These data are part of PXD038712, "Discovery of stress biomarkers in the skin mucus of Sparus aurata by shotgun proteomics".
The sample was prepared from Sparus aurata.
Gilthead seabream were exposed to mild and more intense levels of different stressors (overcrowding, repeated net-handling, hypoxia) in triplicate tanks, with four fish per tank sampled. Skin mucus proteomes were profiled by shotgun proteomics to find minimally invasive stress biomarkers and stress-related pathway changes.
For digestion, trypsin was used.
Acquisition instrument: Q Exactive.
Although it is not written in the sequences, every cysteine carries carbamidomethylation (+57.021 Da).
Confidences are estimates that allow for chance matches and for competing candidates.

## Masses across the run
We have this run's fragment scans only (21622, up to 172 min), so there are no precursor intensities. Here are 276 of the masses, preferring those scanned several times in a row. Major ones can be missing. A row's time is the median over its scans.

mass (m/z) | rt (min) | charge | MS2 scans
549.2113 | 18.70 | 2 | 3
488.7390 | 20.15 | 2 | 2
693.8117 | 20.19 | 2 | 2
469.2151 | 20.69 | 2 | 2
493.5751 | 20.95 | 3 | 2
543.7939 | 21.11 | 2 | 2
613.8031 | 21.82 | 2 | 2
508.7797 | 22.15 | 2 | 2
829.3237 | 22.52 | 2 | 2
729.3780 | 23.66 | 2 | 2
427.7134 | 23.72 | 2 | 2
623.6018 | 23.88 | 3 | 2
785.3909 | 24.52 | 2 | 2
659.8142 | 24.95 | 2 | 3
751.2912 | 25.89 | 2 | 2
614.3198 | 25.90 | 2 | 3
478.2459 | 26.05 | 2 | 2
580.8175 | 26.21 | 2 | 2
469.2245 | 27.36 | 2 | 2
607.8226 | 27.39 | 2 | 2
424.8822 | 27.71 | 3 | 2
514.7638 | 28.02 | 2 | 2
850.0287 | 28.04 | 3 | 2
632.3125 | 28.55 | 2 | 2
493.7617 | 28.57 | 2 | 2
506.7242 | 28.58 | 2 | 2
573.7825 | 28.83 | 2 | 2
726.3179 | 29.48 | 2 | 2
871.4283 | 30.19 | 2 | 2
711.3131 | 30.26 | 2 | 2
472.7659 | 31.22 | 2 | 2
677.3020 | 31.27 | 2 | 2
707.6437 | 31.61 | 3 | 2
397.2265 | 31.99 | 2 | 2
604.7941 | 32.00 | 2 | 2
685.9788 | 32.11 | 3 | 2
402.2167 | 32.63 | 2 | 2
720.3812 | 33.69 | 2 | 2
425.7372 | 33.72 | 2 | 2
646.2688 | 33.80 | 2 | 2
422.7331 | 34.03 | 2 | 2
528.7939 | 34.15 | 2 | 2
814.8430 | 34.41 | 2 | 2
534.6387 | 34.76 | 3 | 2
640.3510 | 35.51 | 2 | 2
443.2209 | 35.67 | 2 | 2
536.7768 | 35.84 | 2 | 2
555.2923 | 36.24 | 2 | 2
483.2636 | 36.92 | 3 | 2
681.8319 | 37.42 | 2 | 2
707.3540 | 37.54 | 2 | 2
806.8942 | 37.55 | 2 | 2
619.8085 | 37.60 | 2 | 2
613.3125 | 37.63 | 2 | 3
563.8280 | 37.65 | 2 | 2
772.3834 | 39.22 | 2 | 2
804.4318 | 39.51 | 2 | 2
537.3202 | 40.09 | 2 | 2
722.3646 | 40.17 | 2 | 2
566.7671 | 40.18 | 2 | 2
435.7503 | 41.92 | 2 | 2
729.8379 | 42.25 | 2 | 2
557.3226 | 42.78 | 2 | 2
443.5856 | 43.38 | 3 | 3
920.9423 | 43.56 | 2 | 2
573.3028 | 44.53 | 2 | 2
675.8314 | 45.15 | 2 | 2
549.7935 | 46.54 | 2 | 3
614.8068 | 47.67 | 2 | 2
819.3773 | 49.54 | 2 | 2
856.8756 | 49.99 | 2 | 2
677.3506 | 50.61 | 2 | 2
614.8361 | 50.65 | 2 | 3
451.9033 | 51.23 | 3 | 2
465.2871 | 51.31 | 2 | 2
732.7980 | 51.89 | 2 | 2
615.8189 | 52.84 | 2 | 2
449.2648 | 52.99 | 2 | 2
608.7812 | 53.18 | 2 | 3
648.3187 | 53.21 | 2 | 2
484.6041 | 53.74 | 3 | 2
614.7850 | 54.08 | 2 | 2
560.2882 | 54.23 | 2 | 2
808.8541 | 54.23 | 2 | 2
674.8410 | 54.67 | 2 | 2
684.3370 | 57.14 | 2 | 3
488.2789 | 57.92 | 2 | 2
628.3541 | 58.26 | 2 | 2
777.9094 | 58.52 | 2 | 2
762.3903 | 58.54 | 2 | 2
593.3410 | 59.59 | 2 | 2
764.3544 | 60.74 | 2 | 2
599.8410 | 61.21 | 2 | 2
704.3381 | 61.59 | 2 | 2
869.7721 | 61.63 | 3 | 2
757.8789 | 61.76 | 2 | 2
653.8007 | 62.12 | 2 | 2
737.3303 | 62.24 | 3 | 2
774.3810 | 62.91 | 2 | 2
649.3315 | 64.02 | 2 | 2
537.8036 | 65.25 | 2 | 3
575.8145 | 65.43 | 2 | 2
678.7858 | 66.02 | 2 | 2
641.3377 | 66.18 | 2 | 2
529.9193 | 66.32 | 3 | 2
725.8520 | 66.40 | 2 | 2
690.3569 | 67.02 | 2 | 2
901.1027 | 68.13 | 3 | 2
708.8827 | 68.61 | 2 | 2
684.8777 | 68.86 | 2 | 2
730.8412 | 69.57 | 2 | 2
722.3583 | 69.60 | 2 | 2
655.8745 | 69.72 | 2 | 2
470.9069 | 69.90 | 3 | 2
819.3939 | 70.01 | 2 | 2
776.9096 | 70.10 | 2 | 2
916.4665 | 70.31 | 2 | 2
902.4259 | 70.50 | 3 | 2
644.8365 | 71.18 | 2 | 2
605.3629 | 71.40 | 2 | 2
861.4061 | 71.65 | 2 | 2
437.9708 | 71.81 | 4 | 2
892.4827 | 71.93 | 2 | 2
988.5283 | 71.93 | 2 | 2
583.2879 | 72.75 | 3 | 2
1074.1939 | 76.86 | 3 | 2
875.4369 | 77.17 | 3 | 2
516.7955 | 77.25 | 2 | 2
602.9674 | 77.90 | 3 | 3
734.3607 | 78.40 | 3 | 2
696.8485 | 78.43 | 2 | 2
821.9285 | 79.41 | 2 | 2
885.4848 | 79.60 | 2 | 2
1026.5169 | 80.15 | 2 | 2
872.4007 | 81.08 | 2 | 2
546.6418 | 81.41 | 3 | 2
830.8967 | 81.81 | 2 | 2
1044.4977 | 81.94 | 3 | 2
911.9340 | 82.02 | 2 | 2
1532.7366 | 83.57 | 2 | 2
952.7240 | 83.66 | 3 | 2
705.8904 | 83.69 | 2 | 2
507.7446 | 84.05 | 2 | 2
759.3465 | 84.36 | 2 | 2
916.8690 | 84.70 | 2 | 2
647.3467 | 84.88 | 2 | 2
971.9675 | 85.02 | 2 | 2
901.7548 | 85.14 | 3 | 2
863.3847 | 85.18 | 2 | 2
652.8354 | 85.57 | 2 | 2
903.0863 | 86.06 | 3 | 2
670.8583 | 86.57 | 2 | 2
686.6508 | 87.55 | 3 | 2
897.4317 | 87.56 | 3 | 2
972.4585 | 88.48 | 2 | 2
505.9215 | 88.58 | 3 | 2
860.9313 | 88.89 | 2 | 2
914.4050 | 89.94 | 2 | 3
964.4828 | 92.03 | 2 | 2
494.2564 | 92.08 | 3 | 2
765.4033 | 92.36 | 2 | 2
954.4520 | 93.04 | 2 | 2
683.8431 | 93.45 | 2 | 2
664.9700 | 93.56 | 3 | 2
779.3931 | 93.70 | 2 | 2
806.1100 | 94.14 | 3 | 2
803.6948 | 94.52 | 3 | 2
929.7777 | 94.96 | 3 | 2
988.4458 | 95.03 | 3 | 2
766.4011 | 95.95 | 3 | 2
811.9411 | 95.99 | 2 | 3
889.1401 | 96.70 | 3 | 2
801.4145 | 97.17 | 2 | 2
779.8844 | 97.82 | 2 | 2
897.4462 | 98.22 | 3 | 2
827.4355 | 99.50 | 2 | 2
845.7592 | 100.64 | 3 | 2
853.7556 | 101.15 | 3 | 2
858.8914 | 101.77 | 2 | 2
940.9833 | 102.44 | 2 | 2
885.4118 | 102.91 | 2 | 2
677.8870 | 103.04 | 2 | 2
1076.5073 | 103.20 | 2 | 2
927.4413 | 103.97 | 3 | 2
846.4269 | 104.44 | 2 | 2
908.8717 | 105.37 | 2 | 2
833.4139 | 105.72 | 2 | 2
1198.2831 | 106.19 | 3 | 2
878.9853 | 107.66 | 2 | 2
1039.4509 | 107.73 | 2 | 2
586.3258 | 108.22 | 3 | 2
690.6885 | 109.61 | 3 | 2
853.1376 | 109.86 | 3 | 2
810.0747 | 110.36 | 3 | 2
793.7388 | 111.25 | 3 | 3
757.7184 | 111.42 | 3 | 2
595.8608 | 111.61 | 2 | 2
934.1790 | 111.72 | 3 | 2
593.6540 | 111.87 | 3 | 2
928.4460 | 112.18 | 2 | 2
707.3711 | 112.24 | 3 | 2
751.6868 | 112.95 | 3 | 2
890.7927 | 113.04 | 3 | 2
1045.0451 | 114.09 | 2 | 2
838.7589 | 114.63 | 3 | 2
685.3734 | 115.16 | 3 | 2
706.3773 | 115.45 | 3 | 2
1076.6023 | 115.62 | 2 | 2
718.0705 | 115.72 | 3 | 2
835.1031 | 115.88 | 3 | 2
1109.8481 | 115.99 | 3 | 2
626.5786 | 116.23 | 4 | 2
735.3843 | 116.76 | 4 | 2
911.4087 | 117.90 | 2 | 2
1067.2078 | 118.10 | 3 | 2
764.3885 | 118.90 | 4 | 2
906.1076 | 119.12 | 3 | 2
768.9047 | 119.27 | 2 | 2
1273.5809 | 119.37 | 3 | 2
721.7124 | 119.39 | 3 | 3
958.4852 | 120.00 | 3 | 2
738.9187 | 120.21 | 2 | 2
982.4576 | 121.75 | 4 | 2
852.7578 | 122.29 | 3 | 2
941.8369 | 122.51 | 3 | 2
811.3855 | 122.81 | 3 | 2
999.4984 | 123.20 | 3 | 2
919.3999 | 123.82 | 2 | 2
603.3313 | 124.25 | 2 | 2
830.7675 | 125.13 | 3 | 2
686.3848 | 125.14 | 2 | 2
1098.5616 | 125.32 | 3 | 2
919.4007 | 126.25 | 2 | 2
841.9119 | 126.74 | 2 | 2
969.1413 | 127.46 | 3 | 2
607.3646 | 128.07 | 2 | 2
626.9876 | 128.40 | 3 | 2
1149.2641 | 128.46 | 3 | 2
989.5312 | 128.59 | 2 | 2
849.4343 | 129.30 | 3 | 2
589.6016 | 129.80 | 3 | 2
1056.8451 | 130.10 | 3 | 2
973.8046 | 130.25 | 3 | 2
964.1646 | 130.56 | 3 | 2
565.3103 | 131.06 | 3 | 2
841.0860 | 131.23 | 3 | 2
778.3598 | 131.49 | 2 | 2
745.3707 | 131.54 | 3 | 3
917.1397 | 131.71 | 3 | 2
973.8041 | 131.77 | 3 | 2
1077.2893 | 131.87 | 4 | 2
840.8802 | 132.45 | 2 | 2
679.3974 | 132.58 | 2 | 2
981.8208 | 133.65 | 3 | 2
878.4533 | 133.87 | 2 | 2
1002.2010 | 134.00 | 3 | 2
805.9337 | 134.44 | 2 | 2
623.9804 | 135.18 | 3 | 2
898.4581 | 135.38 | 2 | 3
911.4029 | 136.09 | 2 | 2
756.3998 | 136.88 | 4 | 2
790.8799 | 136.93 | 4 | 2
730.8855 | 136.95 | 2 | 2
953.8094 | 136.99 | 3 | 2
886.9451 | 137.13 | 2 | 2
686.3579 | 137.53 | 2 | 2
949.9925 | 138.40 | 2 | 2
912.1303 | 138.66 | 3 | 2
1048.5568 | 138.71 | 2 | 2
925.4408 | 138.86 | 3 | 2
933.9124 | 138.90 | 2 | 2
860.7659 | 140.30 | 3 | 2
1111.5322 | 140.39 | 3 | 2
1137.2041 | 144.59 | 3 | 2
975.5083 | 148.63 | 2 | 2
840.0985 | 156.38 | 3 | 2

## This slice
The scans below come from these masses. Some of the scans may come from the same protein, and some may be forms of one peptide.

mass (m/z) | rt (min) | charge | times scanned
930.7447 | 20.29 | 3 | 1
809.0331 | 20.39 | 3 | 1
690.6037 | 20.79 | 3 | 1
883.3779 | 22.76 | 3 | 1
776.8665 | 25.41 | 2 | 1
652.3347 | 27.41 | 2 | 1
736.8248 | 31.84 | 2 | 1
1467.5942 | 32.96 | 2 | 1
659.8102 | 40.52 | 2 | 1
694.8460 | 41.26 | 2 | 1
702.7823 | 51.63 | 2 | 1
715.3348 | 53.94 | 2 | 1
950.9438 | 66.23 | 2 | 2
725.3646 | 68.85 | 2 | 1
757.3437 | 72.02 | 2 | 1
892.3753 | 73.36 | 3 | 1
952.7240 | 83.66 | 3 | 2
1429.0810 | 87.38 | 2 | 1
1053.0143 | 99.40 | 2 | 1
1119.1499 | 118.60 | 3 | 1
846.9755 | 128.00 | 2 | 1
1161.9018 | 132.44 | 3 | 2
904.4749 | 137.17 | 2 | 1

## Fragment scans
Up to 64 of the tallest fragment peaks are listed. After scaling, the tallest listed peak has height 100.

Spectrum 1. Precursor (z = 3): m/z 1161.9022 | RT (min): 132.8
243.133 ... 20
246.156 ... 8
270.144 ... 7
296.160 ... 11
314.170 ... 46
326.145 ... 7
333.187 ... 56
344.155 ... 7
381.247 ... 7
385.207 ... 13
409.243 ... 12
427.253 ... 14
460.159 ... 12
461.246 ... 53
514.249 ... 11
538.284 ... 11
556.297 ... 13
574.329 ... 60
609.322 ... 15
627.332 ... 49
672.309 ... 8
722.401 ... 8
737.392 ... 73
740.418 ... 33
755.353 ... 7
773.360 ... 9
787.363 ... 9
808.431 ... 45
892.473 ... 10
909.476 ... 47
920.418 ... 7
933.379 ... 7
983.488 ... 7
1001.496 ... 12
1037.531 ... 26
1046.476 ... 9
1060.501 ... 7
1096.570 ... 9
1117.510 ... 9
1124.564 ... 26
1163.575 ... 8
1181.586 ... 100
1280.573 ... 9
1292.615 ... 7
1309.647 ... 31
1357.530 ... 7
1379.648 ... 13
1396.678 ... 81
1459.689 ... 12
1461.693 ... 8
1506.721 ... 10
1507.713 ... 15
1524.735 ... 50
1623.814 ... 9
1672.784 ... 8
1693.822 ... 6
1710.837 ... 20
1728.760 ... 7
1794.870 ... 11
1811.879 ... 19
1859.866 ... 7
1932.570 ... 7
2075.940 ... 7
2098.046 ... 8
Explained peaks: nothing assigned
Interpretation: none found

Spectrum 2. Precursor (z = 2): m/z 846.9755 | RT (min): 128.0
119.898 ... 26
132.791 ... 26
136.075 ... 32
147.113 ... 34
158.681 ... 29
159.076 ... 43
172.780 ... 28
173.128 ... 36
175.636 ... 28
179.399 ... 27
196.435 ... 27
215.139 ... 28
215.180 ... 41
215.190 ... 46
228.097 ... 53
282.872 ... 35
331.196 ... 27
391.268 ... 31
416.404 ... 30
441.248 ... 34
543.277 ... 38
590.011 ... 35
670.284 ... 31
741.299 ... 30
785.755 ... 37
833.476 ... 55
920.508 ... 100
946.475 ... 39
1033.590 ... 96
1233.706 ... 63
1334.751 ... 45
Explained peaks: 147.113: y1 | 833.476: y7 | 920.508: y8 | 1033.590: y9 | 1233.706: y11 | 1334.751: y12 | 159.076: b2 | 228.097: b3-H2O | 543.277: b6-H2O | 215.139: LT internal
Interpretation: SASLTTVISPVFTELK (prob. 0.90)

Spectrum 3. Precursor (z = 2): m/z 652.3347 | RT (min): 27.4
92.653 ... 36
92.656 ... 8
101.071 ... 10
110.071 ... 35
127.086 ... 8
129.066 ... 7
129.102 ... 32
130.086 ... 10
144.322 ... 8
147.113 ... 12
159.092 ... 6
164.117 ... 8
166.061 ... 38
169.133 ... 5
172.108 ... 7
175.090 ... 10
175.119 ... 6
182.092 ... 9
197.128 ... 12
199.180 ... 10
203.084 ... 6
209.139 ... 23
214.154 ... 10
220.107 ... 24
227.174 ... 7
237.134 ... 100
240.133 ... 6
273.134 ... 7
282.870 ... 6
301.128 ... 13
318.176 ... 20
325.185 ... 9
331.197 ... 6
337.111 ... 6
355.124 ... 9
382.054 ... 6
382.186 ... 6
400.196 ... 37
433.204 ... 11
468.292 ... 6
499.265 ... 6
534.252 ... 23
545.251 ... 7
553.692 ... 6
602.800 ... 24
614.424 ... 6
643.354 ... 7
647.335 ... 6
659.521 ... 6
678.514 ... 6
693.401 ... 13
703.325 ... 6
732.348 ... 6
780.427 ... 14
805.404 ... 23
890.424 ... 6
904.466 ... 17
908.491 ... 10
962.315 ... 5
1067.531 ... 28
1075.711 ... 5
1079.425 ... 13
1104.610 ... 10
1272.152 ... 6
Explained peaks: 147.113: y1 | 318.176: y3 | 433.204: y4 | 534.252: y5 | 647.335: y6 | 805.404: y8 | 904.466: y9 | 1067.531: y10 | 602.800: y11^2 | 237.134: b2 | 400.196: b3 | 499.265: b4 | 129.102: y1-H2O | 130.086: y1-NH3 | 382.186: b3-H2O | 209.139: a2 | 273.134: HY-CO internal | 301.128: HY internal | 110.071: imm. H
Interpretation: VHYVGTLTN[+0.9840]GNK (prob. 0.98)

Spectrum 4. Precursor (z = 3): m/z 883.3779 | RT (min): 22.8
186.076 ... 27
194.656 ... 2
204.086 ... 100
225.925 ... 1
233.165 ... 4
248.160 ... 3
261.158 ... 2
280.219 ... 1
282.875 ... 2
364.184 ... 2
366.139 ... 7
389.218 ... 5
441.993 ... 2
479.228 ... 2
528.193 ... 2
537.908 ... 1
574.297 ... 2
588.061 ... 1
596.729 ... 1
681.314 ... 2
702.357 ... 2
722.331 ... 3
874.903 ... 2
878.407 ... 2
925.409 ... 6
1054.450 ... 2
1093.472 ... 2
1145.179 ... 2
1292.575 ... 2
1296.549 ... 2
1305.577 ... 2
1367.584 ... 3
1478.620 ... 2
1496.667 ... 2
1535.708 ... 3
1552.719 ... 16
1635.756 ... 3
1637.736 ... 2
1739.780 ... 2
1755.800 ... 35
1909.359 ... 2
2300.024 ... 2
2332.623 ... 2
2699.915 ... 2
Explained peaks: 248.160: y2 | 722.331: y7 | 1093.472: y10 | 1292.575: y12 | 261.158: b2 | 389.218: b3 | 574.297: b5 | 702.357: b6 | 1305.577: b12 | 233.165: a2 | 186.076: ox HexNAc-H2O | 204.086: ox HexNAc | 366.139: ox HexHexNAc | 528.193: ox Hex2HexNAc | 878.407: Y1^2 | 1552.719: Y0 | 1755.800: Y1
Interpretation: LFQANQEGSTN[+1095.3966]DTK (prob. 0.90)

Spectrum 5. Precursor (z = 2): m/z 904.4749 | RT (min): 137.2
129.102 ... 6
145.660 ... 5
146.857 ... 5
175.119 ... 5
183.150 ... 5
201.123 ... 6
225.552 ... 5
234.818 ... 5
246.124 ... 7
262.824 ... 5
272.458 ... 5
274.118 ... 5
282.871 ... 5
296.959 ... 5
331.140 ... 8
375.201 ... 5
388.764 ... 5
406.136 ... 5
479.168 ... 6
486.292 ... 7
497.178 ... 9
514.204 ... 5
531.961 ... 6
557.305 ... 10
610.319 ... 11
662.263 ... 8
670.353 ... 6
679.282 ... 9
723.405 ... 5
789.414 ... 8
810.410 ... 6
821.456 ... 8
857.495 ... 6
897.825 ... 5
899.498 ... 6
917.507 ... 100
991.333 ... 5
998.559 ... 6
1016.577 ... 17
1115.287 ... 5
Explained peaks: 610.319: y5 | 723.405: y6 | 917.507: y8 | 1016.577: y9 | 274.118: b2 | 331.140: b3 | 679.282: b6 | 129.102: y1-H2O | 899.498: y8-H2O | 998.559: y9-H2O | 514.204: b5-H2O | 662.263: b6-NH3 | 246.124: a2 | 201.123: LS internal | 375.201: NFI internal | 670.353: PPLSFQ internal
Interpretation: SWGSNFIVPPLSFQTK (prob. 0.90)

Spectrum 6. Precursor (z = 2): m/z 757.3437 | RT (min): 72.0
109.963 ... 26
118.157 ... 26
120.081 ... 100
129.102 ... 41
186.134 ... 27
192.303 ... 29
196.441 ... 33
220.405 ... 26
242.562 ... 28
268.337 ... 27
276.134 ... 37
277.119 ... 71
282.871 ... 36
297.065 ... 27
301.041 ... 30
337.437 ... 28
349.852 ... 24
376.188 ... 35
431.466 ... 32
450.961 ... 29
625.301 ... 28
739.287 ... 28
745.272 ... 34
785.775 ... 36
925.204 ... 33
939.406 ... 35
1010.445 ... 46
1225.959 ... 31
Explained peaks: 739.287: y6 | 939.406: y8 | 1010.445: y9 | 276.134: b3 | 129.102: y1-H2O | 376.188: FEV internal | 120.081: imm. F
Interpretation: GAFEVASLCDETSK (prob. 0.90)

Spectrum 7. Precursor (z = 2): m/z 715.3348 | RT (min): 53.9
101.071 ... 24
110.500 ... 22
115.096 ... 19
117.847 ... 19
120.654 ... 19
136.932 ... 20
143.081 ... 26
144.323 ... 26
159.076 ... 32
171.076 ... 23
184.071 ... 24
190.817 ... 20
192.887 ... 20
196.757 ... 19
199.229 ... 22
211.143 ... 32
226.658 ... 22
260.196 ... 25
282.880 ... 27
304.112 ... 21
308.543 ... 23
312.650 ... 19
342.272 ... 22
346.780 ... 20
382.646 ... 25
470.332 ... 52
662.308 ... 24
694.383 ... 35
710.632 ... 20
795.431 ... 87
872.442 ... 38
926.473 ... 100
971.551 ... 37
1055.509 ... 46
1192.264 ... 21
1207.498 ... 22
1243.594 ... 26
Explained peaks: 694.383: y6 | 795.431: y7 | 926.473: y8 | 1055.509: y9 | 304.112: b3 | 171.076: b2-H2O
Interpretation: STDAEMTGYVVTR (prob. 0.90)

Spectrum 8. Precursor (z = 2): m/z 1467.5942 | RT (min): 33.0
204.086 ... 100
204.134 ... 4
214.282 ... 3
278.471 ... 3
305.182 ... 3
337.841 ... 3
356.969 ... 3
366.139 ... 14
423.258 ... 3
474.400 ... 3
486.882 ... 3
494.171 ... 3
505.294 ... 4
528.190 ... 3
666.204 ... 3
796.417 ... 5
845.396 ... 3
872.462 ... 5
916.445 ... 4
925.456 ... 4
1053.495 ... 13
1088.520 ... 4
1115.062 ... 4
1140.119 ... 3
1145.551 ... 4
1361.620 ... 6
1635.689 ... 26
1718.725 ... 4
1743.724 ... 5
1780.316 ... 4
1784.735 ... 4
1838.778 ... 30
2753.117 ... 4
Explained peaks: 204.134: y2 | 305.182: y3 | 505.294: y5 | 796.417: y7 | 925.456: y8 | 1088.520: y9 | 1145.551: y10 | 1361.620: y12 | 204.086: ox HexNAc | 366.139: ox HexHexNAc | 528.190: ox Hex2HexNAc | 1635.689: Y0 | 1838.778: Y1
Interpretation: N[+1298.4760]CSEGYEYQTVTGK (prob. 0.90)

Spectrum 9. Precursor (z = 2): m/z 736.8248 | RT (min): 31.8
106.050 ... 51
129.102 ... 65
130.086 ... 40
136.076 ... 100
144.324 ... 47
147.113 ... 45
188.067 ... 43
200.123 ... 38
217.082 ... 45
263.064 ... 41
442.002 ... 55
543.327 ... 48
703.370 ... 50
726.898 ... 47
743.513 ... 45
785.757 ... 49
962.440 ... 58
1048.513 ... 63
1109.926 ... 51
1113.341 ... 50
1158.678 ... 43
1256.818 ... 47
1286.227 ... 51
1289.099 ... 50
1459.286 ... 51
Explained peaks: nothing assigned
Interpretation: no peptide assigned

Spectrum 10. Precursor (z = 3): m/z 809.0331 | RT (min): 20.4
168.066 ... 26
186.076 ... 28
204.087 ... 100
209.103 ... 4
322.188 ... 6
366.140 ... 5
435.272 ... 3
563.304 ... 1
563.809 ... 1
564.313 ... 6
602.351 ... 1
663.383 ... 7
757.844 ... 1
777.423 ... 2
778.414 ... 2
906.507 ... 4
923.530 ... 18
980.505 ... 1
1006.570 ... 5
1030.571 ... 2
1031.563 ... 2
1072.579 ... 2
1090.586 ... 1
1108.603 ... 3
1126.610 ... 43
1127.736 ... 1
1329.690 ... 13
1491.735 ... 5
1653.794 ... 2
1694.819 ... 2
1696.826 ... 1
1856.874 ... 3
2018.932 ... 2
Explained peaks: 602.351: y5 | 209.103: b2 | 322.188: b3 | 435.272: b4 | 564.313: b5 | 663.383: b6 | 777.423: b7 | 168.066: ox HexNAc-2H2O | 186.076: ox HexNAc-H2O | 204.087: ox HexNAc | 366.140: ox HexHexNAc | 563.809: Y1^2 | 923.530: Y0 | 1126.610: Y1 | 1329.690: Y2 | 1491.735: Y3 | 1653.794: Y4
Interpretation: AHIIEVN[+1501.5553]K (prob. 0.90)

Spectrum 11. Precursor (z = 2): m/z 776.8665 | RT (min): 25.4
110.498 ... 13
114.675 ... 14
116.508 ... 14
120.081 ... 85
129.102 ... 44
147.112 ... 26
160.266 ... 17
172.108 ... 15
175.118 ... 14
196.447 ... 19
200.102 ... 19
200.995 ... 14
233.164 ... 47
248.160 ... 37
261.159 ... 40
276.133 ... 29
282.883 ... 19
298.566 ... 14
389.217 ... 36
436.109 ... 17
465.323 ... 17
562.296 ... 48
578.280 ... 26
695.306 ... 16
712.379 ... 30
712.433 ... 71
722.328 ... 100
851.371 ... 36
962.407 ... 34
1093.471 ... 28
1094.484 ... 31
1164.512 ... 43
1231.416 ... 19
Explained peaks: 147.112: y1 | 248.160: y2 | 578.280: y5 | 722.328: y7 | 851.371: y8 | 1093.471: y10 | 1164.512: y11 | 261.159: b2 | 389.217: b3 | 129.102: y1-H2O | 962.407: y9-NH3 | 233.164: a2 | 172.108: QA-CO internal | 200.102: QA internal | 276.133: FQ internal | 120.081: imm. F | 1094.484: y10 M+1
Interpretation: LFQANQEGSTNDTK (prob. 0.99)

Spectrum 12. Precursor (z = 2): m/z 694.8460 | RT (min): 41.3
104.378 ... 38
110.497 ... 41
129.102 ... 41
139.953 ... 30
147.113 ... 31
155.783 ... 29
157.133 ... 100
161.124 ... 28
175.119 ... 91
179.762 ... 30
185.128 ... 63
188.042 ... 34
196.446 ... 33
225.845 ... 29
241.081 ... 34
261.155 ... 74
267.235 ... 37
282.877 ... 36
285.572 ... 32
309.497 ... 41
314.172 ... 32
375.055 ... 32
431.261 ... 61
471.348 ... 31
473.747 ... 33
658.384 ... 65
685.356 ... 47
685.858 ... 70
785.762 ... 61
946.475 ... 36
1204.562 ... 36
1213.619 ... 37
Explained peaks: 147.113: y1 | 261.155: y3 | 431.261: y5 | 658.384: y8 | 946.475: y10 | 473.747: y10^2 | 1204.562: y12 | 185.128: b2 | 314.172: b3 | 129.102: y1-H2O | 157.133: a2
Interpretation: ALEECQGAVGLGGK (prob. 0.99)

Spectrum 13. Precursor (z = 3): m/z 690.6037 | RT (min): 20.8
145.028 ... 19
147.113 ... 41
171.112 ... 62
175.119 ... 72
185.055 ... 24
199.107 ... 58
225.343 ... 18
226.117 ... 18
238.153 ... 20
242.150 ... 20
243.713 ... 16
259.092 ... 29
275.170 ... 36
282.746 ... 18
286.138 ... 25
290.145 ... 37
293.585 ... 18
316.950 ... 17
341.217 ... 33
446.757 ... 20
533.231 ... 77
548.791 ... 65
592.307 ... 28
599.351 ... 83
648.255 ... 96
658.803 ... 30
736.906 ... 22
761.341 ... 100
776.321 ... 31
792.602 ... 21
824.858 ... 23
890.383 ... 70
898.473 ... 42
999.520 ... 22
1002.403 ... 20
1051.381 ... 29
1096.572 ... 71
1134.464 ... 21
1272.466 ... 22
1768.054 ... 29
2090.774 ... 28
Explained peaks: 175.119: y1 | 290.145: y2 | 533.231: y4 | 648.255: y5 | 761.341: y6 | 890.383: y7 | 776.321: b6 | 1051.381: b8 | 1002.403: y8-NH3
Interpretation: KQCTEECDEELDNEDR (prob. 0.99)

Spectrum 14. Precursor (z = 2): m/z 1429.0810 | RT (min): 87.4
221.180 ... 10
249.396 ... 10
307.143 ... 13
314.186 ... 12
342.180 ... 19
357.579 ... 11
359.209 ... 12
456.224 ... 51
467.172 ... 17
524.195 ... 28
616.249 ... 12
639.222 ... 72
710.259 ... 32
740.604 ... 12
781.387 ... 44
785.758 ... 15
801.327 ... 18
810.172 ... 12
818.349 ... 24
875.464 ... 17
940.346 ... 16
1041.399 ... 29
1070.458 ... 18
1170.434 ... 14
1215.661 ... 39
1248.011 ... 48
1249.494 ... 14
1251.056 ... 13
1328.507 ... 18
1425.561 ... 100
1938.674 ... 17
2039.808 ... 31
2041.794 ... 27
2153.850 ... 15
Explained peaks: 307.143: y2 | 467.172: y3 | 524.195: y4 | 639.222: y5 | 710.259: y6 | 940.346: y8 | 1041.399: y9 | 1170.434: y10 | 1328.507: y12 | 1425.561: y13 | 2039.808: y18 | 2153.850: y19 | 1248.011: y22^2 | 818.349: b7 | 801.327: b7-NH3 | 342.180: PPF internal | 456.224: PPFN internal
Interpretation: TTCPPFNPLDCEPGTETTEAN[+0.9840]GCCK (prob. 0.99)

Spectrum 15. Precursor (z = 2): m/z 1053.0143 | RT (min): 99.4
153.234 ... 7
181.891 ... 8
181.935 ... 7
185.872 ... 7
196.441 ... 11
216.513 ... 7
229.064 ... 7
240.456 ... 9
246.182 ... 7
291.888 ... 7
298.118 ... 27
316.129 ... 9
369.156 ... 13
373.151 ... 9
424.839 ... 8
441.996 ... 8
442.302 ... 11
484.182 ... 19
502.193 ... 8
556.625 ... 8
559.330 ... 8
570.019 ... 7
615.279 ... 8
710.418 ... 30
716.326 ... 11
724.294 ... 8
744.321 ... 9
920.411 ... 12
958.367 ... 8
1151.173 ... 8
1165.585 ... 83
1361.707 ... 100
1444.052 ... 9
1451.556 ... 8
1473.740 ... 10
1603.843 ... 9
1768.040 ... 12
Explained peaks: 246.182: y2 | 442.302: y4 | 710.418: y7 | 1165.585: y11 | 1361.707: y13 | 1603.843: y15 | 316.129: b2 | 502.193: b4 | 615.279: b5 | 744.321: b6 | 298.118: b2-H2O | 369.156: b3-H2O | 484.182: b4-H2O | 716.326: a6 | 373.151: WAD internal
Interpretation: EWADLEPVPQDDGPNPVVK (prob. 0.90)

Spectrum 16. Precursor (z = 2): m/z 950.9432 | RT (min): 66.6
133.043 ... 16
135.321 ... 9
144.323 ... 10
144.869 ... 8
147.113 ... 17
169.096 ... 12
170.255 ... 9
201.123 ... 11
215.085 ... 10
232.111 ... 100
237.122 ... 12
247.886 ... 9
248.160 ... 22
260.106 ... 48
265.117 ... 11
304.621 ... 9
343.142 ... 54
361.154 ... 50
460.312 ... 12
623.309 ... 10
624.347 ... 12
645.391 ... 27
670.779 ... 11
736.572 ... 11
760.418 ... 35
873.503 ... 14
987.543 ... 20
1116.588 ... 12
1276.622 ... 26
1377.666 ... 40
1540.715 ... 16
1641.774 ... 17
Explained peaks: 147.113: y1 | 248.160: y2 | 460.312: y4 | 645.391: y6 | 760.418: y7 | 873.503: y8 | 987.543: y9 | 1116.588: y10 | 1276.622: y11 | 1377.666: y12 | 1540.715: y13 | 1641.774: y14 | 260.106: b2 | 361.154: b3 | 343.142: b3-H2O | 133.043: a1 | 232.111: a2 | 201.123: VT internal | 237.122: TY-CO internal | 265.117: TY internal
Interpretation: CVTYTCENIN[+0.9840]GQLVTK (prob. 0.99)

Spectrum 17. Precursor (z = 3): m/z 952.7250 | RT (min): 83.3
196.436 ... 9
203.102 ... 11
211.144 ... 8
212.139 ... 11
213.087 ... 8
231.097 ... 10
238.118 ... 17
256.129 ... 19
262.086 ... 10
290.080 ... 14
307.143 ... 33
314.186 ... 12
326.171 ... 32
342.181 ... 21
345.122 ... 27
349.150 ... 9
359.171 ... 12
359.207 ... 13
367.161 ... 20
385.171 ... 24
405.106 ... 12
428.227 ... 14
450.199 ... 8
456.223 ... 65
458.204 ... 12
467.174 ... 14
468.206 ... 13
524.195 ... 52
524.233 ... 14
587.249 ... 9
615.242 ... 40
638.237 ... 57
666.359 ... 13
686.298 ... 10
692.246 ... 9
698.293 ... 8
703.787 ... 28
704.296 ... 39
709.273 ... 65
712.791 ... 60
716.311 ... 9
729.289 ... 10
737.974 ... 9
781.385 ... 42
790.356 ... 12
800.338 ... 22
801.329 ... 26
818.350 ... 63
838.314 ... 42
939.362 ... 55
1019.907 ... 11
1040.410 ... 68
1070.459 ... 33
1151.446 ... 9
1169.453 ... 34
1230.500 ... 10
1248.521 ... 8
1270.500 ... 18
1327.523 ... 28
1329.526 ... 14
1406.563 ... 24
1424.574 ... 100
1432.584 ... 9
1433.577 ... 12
Compared with scan 14, this peptide measures about 0.99 Da lighter. Recurring here: that scan's b7, y2, y3 and y4. Shifted by that mass: scan 14's y5 to 638.237, y6 to 709.273, y8 to 939.362, y9 to 1040.410, y10 to 1169.453.
Explained peaks: 307.143: y2 | 467.174: y3 | 524.195: y4 | 638.237: y5 | 709.273: y6 | 838.314: y7 | 939.362: y8 | 1040.410: y9 | 1169.453: y10 | 1270.500: y11 | 1327.523: y12 | 1424.574: y13 | 712.791: y13^2 | 1019.907: y18^2 | 203.102: b2 | 818.350: b7 | 1432.584: b12 | 692.246: y6-NH3 | 1151.446: y10-H2O | 1406.563: y13-H2O | 703.787: y13-H2O^2 | 345.122: b3-H2O | 686.298: b6-H2O | 800.338: b7-H2O | 801.329: b7-NH3 | 790.356: a7 | 211.144: PL internal | 213.087: TE-H2O internal | 231.097: TE internal | 238.118: PGT-H2O internal | 256.129: PGT internal | 262.086: TC internal | 290.080: CE internal | 326.171: PLD internal | 342.181: PPF internal | 359.171: PFN internal | 385.171: EPGT internal | 405.106: DCE internal | 456.223: PPFN internal | 615.242: PLDCE internal | 666.359: PPFNPL internal | 1433.577: b12 M+1
Interpretation: TTCPPFNPLDCEPGTETTEANGCCK (prob. 0.99)

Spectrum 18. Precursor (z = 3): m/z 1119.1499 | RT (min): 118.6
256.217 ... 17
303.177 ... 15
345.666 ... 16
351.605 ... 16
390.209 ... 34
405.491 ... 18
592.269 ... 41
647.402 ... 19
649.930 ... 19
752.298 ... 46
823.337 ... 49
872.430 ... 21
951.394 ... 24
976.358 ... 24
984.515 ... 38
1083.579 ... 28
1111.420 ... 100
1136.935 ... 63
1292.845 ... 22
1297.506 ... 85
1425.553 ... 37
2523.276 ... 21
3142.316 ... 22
Explained peaks: 303.177: y2 | 390.209: y3 | 592.269: y5 | 752.298: y6 | 823.337: y7 | 951.394: y8 | 1111.420: y9 | 1297.506: y10 | 1425.553: y12 | 1136.935: y20^2 | 984.515: b9 | 1083.579: b10
Interpretation: LGESWQVALVPGCSSACQGAWCQACSDSQR (prob. 0.90)

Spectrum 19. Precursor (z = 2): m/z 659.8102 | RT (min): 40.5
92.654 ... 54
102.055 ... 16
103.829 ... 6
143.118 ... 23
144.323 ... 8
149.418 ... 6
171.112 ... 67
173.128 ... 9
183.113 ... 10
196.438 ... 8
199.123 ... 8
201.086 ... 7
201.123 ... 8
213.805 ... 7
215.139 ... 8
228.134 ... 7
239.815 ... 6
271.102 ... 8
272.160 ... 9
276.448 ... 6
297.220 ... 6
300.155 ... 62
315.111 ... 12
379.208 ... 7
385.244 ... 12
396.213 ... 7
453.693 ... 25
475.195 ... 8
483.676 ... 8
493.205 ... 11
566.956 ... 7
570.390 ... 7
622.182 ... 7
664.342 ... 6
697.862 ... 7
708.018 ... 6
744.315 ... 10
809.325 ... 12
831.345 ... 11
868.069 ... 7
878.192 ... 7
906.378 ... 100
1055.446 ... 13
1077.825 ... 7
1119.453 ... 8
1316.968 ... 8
Explained peaks: 493.205: y4 | 809.325: y7 | 906.378: y8 | 453.693: y8^2 | 171.112: b2 | 300.155: b3 | 475.195: y4-H2O | 143.118: a2 | 272.160: a3 | 201.086: AE internal | 315.111: PGC internal | 102.055: imm. E
Interpretation: VAEIPGCVEGCK (prob. 0.90)
Probably mixed in: ISSGGSSMSM[+15.9949]FGR, charge 2, m/z 660.29; its peaks: 201.123: b2 | 379.208: y3 | 744.315: y6 | 831.345: y7 | 1119.453: y11

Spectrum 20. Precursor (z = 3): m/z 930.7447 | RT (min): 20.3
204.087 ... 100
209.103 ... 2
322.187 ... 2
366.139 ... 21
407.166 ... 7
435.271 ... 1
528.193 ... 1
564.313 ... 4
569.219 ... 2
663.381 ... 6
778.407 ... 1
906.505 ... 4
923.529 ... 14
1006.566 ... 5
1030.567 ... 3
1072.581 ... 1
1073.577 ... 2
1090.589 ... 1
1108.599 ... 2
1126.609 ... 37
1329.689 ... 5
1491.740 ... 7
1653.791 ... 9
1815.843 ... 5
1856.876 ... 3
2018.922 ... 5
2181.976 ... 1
Explained peaks: 209.103: b2 | 322.187: b3 | 435.271: b4 | 564.313: b5 | 663.381: b6 | 204.087: ox HexNAc | 366.139: ox HexHexNAc | 528.193: ox Hex2HexNAc | 923.529: Y0 | 1126.609: Y1 | 1329.689: Y2 | 1491.740: Y3 | 1653.791: Y4 | 1815.843: Y5
Interpretation: AHIIEVN[+1866.6875]K (prob. 0.90)

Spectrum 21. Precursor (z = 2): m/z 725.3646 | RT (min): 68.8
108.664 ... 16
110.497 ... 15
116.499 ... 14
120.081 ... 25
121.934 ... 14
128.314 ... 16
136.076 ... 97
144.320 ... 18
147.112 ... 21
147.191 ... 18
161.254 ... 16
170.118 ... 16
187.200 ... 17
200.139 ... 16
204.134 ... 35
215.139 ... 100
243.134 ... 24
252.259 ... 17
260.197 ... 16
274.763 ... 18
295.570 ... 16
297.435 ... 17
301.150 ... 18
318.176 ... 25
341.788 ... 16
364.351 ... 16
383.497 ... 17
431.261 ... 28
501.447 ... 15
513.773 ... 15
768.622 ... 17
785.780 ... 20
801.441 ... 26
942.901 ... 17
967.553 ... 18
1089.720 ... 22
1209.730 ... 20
Explained peaks: 147.112: y1 | 204.134: y2 | 318.176: y3 | 431.261: y4 | 801.441: y7 | 243.134: b2 | 301.150: y3-NH3 | 215.139: a2 | 136.076: imm. Y
Interpretation: EIYNEQELLNGK (prob. 0.99)

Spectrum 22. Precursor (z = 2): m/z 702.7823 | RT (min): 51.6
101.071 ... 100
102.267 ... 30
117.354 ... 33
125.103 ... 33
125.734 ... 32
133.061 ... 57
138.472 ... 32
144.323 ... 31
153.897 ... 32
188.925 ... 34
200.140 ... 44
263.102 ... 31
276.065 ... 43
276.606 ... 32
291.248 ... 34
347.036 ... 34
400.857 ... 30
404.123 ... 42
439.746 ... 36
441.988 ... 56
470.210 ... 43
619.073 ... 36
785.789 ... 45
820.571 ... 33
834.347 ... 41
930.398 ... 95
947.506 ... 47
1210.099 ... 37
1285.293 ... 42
Explained peaks: 470.210: y3 | 930.398: y7 | 276.065: b2 | 404.123: b3 | 101.071: imm. Q
Interpretation: DCQAPDTFCYK (prob. 0.90)

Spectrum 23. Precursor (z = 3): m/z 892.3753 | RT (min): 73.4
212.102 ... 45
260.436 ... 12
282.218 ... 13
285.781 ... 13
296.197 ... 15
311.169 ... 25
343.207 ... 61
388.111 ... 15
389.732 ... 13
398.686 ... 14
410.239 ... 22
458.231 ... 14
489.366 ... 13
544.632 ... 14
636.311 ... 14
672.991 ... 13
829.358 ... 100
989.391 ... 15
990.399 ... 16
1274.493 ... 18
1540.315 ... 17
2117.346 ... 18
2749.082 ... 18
Explained peaks: 343.207: y3 | 458.231: y4 | 829.358: y7 | 989.391: y8 | 1274.493: y11 | 296.197: b3-H2O | 212.102: PN internal | 311.169: PNV internal | 410.239: PNVV internal | 990.399: y8 M+1
Interpretation: VTIPNVVCGDGCEGNNCPNCDPAR (prob. 0.60)

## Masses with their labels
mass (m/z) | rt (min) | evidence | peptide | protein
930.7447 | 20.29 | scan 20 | AHIIEVN[+1866.6875]K | Uncharacterized protein (A0A671UBK6)
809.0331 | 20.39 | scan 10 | AHIIEVN[+1501.5553]K | Uncharacterized protein (A0A671UBK6)
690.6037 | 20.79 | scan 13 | KQCTEECDEELDNEDR | ywhaz
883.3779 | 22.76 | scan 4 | LFQANQEGSTN[+1095.3966]DTK | Uncharacterized protein (A0A671UBK6)
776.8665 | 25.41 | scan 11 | LFQANQEGSTNDTK | Uncharacterized protein (A0A671UBK6)
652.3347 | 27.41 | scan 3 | VHYVGTLTN[+0.9840]GNK | peptidylprolyl isomerase (A0A671TUY9)
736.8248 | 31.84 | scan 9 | unknown | -
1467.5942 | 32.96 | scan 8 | N[+1298.4760]CSEGYEYQTVTGK | Uncharacterized protein (A0A671UBK6)
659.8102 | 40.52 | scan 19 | VAEIPGCVEGCK | FCGBP
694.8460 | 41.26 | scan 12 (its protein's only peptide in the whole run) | ALEECQGAVGLGGK | TRNAU1AP (rests on one peptide)
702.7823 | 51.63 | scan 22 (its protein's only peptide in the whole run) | DCQAPDTFCYK | pvalb9 (rests on one peptide)
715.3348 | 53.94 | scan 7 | STDAEMTGYVVTR | mapk13
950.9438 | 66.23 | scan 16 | CVTYTCENIN[+0.9840]GQLVTK | Uncharacterized protein (A0A671UBK6)
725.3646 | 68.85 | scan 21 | EIYNEQELLNGK | eif3ea
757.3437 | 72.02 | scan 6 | GAFEVASLCDETSK | FCGBP
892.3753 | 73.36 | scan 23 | VTIPNVVCGDGCEGNNCPNCDPAR (uncertain) | FCGBP, if the peptide is right
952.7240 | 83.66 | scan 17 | TTCPPFNPLDCEPGTETTEANGCCK | Uncharacterized protein (A0A671UBK6)
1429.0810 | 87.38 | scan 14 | TTCPPFNPLDCEPGTETTEAN[+0.9840]GCCK | Uncharacterized protein (A0A671UBK6)
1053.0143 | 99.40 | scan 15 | EWADLEPVPQDDGPNPVVK | FNTA
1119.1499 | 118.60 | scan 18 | LGESWQVALVPGCSSACQGAWCQACSDSQR | FCGBP
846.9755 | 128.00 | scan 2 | SASLTTVISPVFTELK | stk26
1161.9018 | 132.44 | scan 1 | unknown | -
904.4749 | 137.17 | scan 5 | SWGSNFIVPPLSFQTK | FCGBP

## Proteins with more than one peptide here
- Scans 4, 8, 10, 11, 14, 16, 17 and 20: 5 peptides of Uncharacterized protein (A0A671UBK6). These scans cover residues 438-451, 843-856, 875-882, 891-906 and 910-934 of its 1041 residues.
- Scans 5, 6, 18 and 19: 4 peptides of Fc gamma binding protein (FCGBP, A0A671TVG4). These scans cover residues 212-227, 978-989, 2166-2195 and 2798-2811 of its 2948 residues. Scan 23 may belong here too.